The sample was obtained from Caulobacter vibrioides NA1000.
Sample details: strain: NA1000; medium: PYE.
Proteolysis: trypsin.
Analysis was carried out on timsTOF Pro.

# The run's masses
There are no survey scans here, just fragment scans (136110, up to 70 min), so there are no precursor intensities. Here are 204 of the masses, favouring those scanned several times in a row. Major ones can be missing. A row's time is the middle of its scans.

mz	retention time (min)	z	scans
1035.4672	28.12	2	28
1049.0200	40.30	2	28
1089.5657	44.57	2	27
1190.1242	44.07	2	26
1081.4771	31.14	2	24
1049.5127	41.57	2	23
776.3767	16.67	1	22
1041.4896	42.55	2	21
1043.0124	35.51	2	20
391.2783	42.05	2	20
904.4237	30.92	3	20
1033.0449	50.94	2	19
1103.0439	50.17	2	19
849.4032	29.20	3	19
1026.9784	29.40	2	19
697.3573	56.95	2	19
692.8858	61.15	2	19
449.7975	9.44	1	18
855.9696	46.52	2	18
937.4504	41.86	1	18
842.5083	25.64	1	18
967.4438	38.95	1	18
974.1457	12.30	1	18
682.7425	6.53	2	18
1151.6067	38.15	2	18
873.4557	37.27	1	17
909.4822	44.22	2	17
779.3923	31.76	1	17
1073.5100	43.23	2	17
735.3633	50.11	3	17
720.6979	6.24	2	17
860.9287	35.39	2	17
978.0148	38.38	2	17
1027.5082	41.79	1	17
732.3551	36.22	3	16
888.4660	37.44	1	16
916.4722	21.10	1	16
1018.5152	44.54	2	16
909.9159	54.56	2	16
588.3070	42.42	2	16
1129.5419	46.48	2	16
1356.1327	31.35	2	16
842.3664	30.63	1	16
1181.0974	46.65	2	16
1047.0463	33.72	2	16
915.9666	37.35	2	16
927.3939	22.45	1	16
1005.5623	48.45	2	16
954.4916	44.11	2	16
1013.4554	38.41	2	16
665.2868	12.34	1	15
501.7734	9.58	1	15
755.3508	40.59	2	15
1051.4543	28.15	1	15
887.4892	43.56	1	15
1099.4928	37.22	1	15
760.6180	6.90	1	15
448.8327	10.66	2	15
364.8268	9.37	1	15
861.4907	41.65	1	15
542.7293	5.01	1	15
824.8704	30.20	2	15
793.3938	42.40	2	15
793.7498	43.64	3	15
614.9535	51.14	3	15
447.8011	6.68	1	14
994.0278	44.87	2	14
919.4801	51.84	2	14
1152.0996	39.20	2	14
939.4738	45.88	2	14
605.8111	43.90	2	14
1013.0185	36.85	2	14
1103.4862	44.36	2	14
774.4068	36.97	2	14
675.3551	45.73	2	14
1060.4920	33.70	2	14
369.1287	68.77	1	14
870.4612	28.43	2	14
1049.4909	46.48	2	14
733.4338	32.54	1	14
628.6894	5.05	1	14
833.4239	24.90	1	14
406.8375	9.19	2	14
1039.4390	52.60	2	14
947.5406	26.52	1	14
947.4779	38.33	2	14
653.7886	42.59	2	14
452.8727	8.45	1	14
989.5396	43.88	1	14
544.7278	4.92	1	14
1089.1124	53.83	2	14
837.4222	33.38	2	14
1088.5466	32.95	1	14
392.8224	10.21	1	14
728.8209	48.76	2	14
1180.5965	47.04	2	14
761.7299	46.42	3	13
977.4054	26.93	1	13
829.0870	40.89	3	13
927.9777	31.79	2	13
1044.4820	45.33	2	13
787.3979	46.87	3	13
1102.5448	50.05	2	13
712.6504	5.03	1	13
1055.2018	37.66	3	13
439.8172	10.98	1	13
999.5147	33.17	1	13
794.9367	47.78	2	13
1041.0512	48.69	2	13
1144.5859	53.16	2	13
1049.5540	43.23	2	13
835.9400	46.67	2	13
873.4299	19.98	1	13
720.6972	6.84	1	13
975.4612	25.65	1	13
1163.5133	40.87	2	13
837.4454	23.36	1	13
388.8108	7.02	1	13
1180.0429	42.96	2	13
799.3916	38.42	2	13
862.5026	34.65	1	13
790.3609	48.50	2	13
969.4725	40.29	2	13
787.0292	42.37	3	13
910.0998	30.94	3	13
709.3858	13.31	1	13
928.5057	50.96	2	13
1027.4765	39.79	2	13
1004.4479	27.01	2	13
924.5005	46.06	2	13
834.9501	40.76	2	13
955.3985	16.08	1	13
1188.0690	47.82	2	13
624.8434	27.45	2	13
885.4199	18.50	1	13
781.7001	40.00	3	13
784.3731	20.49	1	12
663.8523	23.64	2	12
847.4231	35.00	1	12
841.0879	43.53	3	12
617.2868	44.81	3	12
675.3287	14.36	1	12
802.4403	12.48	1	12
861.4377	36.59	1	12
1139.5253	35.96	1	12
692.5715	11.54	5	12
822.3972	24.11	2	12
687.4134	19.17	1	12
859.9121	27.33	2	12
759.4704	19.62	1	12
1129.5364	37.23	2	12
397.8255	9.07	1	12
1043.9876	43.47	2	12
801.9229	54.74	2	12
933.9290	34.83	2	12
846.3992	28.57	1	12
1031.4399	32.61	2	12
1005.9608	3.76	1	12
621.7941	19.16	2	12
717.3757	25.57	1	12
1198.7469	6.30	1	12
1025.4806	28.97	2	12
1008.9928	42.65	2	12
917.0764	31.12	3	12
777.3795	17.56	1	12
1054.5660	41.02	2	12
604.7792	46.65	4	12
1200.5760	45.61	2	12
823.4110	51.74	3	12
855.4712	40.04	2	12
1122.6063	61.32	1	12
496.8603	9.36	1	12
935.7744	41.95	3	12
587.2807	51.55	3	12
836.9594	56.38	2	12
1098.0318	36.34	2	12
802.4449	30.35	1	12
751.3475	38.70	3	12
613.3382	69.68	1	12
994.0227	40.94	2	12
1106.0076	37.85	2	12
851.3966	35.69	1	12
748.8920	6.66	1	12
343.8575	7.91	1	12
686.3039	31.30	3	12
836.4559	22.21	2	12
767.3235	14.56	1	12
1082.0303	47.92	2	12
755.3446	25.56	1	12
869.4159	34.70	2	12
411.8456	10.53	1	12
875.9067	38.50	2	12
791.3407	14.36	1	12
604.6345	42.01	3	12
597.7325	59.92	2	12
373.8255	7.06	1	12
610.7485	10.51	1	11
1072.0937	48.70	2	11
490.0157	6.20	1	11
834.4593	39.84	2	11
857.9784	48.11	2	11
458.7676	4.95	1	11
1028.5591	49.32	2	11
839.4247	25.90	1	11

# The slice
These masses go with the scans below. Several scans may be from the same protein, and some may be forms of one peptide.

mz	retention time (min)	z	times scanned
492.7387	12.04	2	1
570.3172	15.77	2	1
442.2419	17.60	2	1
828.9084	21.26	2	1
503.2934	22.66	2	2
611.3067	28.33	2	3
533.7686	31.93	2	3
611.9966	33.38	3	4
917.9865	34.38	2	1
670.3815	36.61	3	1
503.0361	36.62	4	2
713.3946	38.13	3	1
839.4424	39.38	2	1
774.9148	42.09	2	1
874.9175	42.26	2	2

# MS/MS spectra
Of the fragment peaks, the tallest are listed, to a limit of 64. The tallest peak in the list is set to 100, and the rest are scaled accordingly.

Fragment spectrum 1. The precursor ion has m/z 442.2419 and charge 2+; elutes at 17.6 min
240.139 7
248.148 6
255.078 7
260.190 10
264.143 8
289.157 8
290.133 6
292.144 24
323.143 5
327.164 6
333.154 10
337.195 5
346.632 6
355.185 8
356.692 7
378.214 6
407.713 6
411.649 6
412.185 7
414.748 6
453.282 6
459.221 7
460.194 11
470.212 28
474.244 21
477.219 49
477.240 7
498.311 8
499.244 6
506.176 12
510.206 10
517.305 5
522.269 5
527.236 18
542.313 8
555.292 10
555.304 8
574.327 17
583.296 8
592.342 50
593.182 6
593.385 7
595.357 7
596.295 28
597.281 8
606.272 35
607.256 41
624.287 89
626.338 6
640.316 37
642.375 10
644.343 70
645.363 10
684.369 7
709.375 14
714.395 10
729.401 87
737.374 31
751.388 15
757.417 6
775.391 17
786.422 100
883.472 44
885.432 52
Fragment ions: a3 (264.143) | int HGQ (323.143) | int GQF (333.154) | y6-NH3++ (356.692) | b5-NH3 (460.194) | int HGQF (470.212) | b5 (477.219) | y5 (592.342) | a6 (596.295) | b6-H2O (606.272) | b6-NH3 (607.256) | b6 (624.287) | a7 (709.375) | y6 (729.401) | b7 (737.374) | y7 (786.422) | p (883.472)
Candidates: {"PGHGQFLK": 0.99}
From: Inositol-1-monophosphatase (suhB, Q9A3D5)

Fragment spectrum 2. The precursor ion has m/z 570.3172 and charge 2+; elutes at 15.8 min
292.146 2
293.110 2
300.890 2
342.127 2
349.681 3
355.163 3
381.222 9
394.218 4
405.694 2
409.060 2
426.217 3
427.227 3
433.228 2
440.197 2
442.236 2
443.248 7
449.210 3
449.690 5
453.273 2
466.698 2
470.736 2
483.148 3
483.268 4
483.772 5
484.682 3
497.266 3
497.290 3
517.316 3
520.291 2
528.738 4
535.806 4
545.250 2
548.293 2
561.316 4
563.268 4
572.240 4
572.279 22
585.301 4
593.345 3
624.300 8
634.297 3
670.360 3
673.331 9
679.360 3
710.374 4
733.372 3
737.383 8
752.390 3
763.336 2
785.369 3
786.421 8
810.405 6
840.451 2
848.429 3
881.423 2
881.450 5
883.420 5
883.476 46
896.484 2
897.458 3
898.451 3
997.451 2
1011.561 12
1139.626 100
Fragment ions: y8++ (442.236) | b10++ (497.266) | y4-H2O (517.316) | b6 (548.293) | p-H2O++ (561.316) | b8 (733.372) | y7 (786.421) | y8 (883.476) | y9 (1011.561) | p (1139.626)
Candidates: {"AGKPGHGQFLK": 0.99}
From: Inositol-1-monophosphatase (suhB, Q9A3D5)

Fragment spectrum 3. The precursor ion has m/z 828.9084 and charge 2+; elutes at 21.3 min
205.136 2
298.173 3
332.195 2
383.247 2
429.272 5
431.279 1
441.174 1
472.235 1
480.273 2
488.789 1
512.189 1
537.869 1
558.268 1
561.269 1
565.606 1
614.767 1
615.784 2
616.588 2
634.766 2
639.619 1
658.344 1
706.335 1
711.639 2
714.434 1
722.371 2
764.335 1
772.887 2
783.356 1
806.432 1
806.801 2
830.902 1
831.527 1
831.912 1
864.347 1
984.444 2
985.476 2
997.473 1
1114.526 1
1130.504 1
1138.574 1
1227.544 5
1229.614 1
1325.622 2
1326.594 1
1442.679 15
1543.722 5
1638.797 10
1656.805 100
Fragment ions: b3-H2O (298.173) | y3 (332.195) | b4 (429.272) | b12 (1325.622) | y13 (1442.679) | y14 (1543.722) | p (1656.805)
Candidates: {"ITTIDESDHDVVQGK": 0.90}
From: Inositol-1-monophosphatase (suhB, Q9A3D5)

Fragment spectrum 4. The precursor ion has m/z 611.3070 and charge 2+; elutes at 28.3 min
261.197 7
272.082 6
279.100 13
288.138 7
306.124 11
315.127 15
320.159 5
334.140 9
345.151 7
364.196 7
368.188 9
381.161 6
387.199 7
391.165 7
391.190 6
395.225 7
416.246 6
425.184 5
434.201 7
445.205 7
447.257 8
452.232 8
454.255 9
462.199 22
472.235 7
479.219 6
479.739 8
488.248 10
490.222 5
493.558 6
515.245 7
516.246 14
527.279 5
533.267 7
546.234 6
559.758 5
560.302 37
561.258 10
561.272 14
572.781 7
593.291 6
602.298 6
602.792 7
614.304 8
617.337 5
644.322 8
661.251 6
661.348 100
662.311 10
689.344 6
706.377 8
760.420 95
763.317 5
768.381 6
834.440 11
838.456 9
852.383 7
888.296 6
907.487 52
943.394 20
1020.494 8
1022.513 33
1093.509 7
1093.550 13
Fragment ions: b4 (315.127) | int ADF (334.140) | a5 (434.201) | y8++ (454.255) | b5 (462.199) | a6 (533.267) | y5 (560.302) | b6 (561.272) | p-H2O++ (602.298) | p-NH3++ (602.792) | y6-NH3 (644.322) | y6 (661.348) | b7 (662.311) | y7 (760.420) | y8 (907.487) | y9 (1022.513) | y10 (1093.550)
Candidates: {"GAADFVTNADIK": 0.99}
From: Inositol-1-monophosphatase (suhB, Q9A3D5)

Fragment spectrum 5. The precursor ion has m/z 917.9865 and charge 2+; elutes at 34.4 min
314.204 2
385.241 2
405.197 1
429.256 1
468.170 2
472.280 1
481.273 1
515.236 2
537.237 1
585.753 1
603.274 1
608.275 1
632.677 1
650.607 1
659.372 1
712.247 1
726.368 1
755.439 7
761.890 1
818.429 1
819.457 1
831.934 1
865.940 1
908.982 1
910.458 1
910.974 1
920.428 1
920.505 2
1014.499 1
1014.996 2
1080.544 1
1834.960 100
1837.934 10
Fragment ions: b3 (314.204) | b4 (385.241) | b5 (472.280) | y6 (755.439) | y15-NH3++ (865.940) | p-H2O++ (908.982) | b10 (1080.544) | p (1834.960)
Candidates: {"SILASNQ(deam)DLHPQILER": 0.30, "SILASN(deam)QDLHPQILER": 0.10, "none of these": 0.60}
These differ only in where the modification sits.
From: Inositol-1-monophosphatase (suhB, Q9A3D5), if the peptide is right

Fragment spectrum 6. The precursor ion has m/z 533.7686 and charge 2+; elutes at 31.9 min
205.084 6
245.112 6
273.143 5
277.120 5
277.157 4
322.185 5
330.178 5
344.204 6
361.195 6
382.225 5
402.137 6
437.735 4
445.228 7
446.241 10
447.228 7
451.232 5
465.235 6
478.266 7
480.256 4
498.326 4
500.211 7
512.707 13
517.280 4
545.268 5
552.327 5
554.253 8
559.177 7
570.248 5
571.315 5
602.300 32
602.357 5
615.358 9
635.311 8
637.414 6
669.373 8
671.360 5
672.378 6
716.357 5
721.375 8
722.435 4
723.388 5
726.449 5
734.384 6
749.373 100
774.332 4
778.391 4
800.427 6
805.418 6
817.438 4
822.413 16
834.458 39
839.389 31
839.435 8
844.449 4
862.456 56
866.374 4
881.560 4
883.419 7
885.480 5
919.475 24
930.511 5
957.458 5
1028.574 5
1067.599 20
Fragment ions: y2 (205.084) | b5++ (273.143) | b4 (382.225) | y4-H2O (447.228) | b9-H2O++ (451.232) | y4 (465.235) | b6 (602.300) | a7 (721.375) | b7 (749.373) | a8 (834.458) | y8 (839.389) | b8-H2O (844.449) | b8 (862.456) | b9 (919.475)
Candidates: {"ARPGYGFLGE": 0.99}
From: Inositol-1-monophosphatase (suhB, Q9A3D5)

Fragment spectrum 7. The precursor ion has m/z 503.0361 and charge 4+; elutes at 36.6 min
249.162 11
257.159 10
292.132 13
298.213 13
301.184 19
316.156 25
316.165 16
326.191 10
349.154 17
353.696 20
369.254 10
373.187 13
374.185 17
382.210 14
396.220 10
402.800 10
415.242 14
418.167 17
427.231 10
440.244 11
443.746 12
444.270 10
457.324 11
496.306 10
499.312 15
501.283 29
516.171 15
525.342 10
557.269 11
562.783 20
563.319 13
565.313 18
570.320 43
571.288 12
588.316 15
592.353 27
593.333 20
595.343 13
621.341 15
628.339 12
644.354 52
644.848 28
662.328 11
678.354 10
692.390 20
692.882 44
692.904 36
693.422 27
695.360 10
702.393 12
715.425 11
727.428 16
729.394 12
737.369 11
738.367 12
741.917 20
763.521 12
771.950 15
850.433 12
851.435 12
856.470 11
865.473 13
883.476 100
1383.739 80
Fragment ions: b3 (298.213) | int PFA (316.165) | b4 (369.254) | int PFAG (373.187) | int PFAGK (501.283) | y11++ (570.320) | y5 (592.353) | y13++ (692.390) | y6 (729.394) | y14++ (741.917) | y17++ (856.470) | y8 (883.476) | y13 (1383.739)
Candidates: {"AILATGVPFAGKPGHGQFLK": 0.90}
From: Inositol-1-monophosphatase (suhB, Q9A3D5)

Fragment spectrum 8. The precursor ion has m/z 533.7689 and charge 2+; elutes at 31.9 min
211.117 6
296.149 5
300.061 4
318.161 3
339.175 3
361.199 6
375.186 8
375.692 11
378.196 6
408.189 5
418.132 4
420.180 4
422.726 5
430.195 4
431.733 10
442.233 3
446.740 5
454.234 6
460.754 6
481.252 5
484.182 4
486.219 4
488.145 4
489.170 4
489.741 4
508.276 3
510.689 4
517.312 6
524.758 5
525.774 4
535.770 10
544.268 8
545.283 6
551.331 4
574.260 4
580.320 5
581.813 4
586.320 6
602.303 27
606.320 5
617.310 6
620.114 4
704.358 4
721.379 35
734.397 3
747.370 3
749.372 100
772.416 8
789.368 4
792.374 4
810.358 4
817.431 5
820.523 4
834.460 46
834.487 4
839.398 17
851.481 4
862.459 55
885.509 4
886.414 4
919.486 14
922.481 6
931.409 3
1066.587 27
The same precursor as scan 6 and at about the same time. The peaks in common include scan 6's b6, b7, b8, b9 and y8.
Fragment ions: b2-NH3 (211.117) | y3 (318.161) | b7++ (375.186) | b8-H2O++ (422.726) | b8++ (431.733) | y9-NH3++ (489.741) | p-H2O++ (524.758) | b5 (545.283) | b6 (602.303) | a7 (721.379) | b7 (749.372) | a8 (834.460) | y8 (839.398) | b8 (862.459) | b9 (919.486)
Candidates: {"ARPGYGFLGE": 0.99}
From: Inositol-1-monophosphatase (suhB, Q9A3D5)

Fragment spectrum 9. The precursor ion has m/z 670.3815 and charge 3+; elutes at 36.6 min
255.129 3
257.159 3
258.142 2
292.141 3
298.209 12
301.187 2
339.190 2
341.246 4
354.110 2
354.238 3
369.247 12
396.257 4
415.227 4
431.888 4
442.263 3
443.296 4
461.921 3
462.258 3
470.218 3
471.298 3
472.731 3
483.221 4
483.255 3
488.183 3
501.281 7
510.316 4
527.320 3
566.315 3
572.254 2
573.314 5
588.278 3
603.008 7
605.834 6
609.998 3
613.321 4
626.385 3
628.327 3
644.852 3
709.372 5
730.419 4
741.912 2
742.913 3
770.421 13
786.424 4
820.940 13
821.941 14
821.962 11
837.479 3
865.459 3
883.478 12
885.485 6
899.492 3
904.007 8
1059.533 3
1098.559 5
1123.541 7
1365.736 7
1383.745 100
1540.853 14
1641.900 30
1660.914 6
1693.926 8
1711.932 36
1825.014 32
The same neutral mass as scan 7, at another charge and at about the same time. Shared peaks include scan 7's b3, b4, y8, y13 and y14++.
Fragment ions: int AGK (257.159) | int TGV (258.142) | int PGH (292.141) | b3 (298.209) | b4 (369.247) | int PFAGK (501.281) | b6 (527.320) | b7 (626.385) | y14++ (741.912) | y15++ (770.421) | y7 (786.424) | y16++ (820.940) | y8 (883.478) | y18-H2O++ (904.007) | y13 (1383.745) | y17-H2O (1693.926) | y17 (1711.932) | y18 (1825.014)
Candidates: {"AILATGVPFAGKPGHGQFLK": 0.90}
From: Inositol-1-monophosphatase (suhB, Q9A3D5)

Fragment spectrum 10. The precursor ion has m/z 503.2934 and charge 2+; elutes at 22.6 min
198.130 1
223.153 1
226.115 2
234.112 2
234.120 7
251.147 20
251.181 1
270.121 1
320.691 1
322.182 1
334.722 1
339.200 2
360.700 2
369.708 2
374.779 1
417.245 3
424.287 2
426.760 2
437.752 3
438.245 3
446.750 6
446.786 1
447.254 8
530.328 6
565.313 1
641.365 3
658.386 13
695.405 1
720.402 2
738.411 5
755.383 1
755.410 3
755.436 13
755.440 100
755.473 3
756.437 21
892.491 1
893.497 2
Fragment ions: a2 (223.153) | int PQ (226.115) | b2 (251.147) | y5-H2O++ (320.691) | int PQI (339.200) | y6-NH3++ (369.708) | y3 (417.245) | y7-H2O++ (437.752) | y7-NH3++ (438.245) | y7++ (446.750) | y4 (530.328) | y5-NH3 (641.365) | y5 (658.386) | y6-NH3 (738.411) | y6 (755.440) | y6 M+1 (756.437) | y7 (892.491)
Candidates: {"LHPQILER": 0.99}
From: Inositol-1-monophosphatase (suhB, Q9A3D5)

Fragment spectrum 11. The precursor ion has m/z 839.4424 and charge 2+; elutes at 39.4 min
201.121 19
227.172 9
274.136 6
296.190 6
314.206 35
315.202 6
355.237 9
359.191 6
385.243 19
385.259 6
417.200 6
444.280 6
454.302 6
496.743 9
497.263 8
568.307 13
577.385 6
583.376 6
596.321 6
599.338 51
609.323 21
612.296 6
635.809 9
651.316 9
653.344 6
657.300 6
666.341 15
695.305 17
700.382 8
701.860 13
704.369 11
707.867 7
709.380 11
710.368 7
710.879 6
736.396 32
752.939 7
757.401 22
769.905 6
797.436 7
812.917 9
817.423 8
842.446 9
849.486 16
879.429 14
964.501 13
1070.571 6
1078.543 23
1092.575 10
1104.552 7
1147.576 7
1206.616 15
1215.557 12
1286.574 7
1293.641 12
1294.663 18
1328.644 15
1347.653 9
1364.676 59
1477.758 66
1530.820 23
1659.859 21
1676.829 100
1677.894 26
Fragment ions: b2 (201.121) | b3 (314.206) | b4 (385.243) | b6-H2O (568.307) | y5 (599.338) | b13++ (709.380) | y6 (736.396) | b14-NH3++ (757.401) | y7 (849.486) | y8 (964.501) | y10 (1206.616) | y11 (1293.641) | y12-NH3 (1347.653) | y12 (1364.676) | y13 (1477.758) | b14 (1530.820)
Candidates: {"SILASNQDLHPQILE": 0.99}
From: Inositol-1-monophosphatase (suhB, Q9A3D5)

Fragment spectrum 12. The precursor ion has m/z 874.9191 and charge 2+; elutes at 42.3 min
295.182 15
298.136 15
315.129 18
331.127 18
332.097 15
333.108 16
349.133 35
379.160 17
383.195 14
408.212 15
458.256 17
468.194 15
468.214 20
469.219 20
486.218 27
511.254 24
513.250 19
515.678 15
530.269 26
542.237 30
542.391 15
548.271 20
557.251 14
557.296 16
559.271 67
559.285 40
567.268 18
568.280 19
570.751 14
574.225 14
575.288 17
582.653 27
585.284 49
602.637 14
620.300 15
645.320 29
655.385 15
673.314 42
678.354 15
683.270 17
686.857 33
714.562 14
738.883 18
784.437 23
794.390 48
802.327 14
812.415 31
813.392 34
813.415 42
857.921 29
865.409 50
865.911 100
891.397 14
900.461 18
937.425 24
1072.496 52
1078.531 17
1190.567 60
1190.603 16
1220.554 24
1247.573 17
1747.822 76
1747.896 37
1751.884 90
Fragment ions: y3-H2O (331.127) | y3 (349.133) | int TYN (379.160) | b5 (486.218) | a6 (557.296) | y5 (559.271) | b6 (585.284) | y6 (673.314) | b9 (812.415) | p-H2O++ (865.911) | y8 (937.425) | b12 (1190.567)
Candidates: {"EGEGIVAGVTYNPITND": 0.90}
From: Inositol-1-monophosphatase (suhB, Q9A3D5)

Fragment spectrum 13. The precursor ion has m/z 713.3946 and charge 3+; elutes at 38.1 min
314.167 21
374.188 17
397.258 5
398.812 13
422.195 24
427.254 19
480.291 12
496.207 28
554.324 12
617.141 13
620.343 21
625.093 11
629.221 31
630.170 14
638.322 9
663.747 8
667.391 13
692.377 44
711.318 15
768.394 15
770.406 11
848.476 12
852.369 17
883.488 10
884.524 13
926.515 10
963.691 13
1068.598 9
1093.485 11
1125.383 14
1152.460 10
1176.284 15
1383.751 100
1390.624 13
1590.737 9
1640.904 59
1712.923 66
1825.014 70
Against scan 9, the neutral mass is about 129.04 Da heavier. Recurring here: scan 9's y8, y13 and y18. Shifted by that mass: that scan's b3 to 427.254 (b4 here).
Fragment ions: b3 (314.167) | b4 (427.254) | b5-H2O (480.291) | y13++ (692.377) | y8 (883.488) | y10 (1068.598) | y13 (1383.751) | y16 (1640.904) | y18 (1825.014)
Candidates: {"EAILATGVPFAGKPGHGQFLK": 0.90}
From: Inositol-1-monophosphatase (suhB, Q9A3D5)

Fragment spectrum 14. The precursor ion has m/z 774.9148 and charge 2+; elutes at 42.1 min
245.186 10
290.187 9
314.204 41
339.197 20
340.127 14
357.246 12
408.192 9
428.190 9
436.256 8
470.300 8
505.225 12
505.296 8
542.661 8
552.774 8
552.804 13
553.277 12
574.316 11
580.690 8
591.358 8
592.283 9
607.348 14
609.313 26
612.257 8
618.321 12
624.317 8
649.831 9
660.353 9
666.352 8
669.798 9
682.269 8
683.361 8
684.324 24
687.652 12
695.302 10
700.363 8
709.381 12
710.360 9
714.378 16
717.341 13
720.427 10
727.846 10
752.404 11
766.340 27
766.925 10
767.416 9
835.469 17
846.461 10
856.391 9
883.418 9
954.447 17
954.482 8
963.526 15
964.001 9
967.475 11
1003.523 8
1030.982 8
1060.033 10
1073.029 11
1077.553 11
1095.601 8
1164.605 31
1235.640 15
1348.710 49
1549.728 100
Against scan 11, this peptide measures about 129.06 Da lighter. Shared peaks include scan 11's b3 and b13++. Moved by the same mass: scan 11's y6 to 607.348 (y5 here), y7 to 720.427 (y6 here), y10 to 1077.553 (y9 here), y11 to 1164.605 (y10 here), y12 to 1235.640 (y11 here).
Fragment ions: y2 (245.186) | b3 (314.204) | y4 (470.300) | y5 (607.348) | y11-H2O++ (609.313) | y11++ (618.321) | y12-NH3++ (666.352) | b13-H2O++ (700.363) | b13++ (709.381) | b7 (714.378) | y6 (720.427) | y7 (835.469) | y8 (963.526) | y9 (1077.553) | y10 (1164.605) | y11 (1235.640) | y12 (1348.710)
Candidates: {"SILASNQDLHPQIL": 0.99}
From: Inositol-1-monophosphatase (suhB, Q9A3D5)

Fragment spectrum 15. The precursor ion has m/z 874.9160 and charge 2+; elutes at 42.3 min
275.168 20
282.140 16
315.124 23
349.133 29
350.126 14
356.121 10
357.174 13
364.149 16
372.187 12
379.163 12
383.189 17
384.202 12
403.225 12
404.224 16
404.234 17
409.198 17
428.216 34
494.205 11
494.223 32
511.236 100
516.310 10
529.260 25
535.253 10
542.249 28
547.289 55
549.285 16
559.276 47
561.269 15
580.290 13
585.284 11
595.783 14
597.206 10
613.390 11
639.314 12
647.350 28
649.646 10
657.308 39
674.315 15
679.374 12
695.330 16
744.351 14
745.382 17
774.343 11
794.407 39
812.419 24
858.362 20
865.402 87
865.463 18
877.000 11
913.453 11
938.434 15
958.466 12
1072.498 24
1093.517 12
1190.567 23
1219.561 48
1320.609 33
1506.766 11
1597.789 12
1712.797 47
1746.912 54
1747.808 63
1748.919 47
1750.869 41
The same precursor as scan 12 and at about the same time. Recurring here: scan 12's b6, b9, b12, y3 and y5.
Fragment ions: y3 (349.133) | y5-NH3 (542.249) | y5 (559.276) | b6 (585.284) | b8-H2O (695.330) | b9-H2O (794.407) | b9 (812.419) | b10 (913.453) | y10 (1093.517) | b12 (1190.567) | b16-H2O (1597.789)
Candidates: {"EGEGIVAGVTYNPITND": 0.75, "none of these": 0.25}
From: Inositol-1-monophosphatase (suhB, Q9A3D5), if the peptide is right

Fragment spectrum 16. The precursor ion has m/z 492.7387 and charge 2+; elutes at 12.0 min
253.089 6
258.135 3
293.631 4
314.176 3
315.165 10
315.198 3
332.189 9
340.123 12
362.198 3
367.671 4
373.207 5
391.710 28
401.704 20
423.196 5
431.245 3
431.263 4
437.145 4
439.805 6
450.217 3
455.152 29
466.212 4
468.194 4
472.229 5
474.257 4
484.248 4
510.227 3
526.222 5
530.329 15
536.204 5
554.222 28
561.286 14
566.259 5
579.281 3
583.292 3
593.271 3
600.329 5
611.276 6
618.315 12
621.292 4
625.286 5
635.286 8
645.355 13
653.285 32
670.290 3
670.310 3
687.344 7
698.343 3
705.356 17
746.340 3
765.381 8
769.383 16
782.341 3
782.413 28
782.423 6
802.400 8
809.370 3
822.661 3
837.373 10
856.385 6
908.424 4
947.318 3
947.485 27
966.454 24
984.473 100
Fragment ions: y6-H2O++ (314.176) | y3-NH3 (315.165) | y3 (332.189) | b3 (340.123) | y7++ (391.710) | y4 (431.263) | b4-H2O (437.145) | b4 (455.152) | a5 (526.222) | y5 (530.329) | b5-H2O (536.204) | b5 (554.222) | b6-H2O (635.286) | y6 (645.355) | b6 (653.285) | y7-NH3 (765.381) | y7 (782.413) | p (984.473)
Candidates: {"SDHDVVQGK": 0.99}
From: Inositol-1-monophosphatase (suhB, Q9A3D5)

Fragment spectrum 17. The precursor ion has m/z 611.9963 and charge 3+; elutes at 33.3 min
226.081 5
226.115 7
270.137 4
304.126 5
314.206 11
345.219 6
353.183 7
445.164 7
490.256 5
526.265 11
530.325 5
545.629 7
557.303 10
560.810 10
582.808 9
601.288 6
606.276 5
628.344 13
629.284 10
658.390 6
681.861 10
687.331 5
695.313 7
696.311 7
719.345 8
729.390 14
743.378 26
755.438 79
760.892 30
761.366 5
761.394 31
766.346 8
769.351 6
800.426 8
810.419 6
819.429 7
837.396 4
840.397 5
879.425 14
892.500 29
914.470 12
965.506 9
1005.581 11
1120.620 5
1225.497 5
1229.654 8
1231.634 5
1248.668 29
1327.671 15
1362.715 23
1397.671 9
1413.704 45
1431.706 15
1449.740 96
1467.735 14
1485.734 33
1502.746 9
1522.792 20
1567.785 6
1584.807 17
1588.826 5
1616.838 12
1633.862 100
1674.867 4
Relative to scan 11, the neutral mass is about 156.10 Da heavier. Recurring here: scan 11's b3. Shifted by that mass: that scan's y5 to 755.438 (y6 here), y6 to 892.500 (y7 here), y7 to 1005.581 (y8 here), y8 to 1120.620 (y9 here), y10 to 1362.715 (y11 here).
Fragment ions: b3 (314.206) | int SNQD (445.164) | y4 (530.325) | y9++ (560.810) | y5 (658.390) | y11++ (681.861) | y6 (755.438) | y13++ (760.892) | y13++ M+1 (761.394) | y7 (892.500) | y8 (1005.581) | y9 (1120.620) | y10-NH3 (1231.634) | y10 (1248.668) | y11 (1362.715) | y12 (1449.740) | y13-H2O (1502.746) | y14-NH3 (1616.838) | y14 (1633.862)
Candidates: {"SILASNQDLHPQILER": 0.99}
From: Inositol-1-monophosphatase (suhB, Q9A3D5)

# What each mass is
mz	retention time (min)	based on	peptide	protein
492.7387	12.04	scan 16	SDHDVVQGK	suhB
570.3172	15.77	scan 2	AGKPGHGQFLK	suhB
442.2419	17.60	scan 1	PGHGQFLK	suhB
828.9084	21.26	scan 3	ITTIDESDHDVVQGK	suhB
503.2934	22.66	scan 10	LHPQILER	suhB
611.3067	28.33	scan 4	GAADFVTNADIK	suhB
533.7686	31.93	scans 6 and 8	ARPGYGFLGE	suhB
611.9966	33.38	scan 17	SILASNQDLHPQILER	suhB
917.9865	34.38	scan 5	SILASNQ(deam)DLHPQILER (only a guess)	suhB, if the peptide is right
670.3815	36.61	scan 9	AILATGVPFAGKPGHGQFLK	suhB
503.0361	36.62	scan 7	AILATGVPFAGKPGHGQFLK	suhB
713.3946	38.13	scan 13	EAILATGVPFAGKPGHGQFLK	suhB
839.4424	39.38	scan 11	SILASNQDLHPQILE	suhB
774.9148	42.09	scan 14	SILASNQDLHPQIL	suhB
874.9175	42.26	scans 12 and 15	EGEGIVAGVTYNPITND	suhB

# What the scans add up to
- Scans 1, 2, 3, 4, 6, 7, 8, 9, 10, 11, 12, 13, 14, 16 and 17: 13 peptides of Inositol-1-monophosphatase (suhB, Q9A3D5). These scans cover residues 28-39, 51-60, 101-117, 145-165 and 222-252 of its 256 residues. Scans 5 and 15 may belong here too.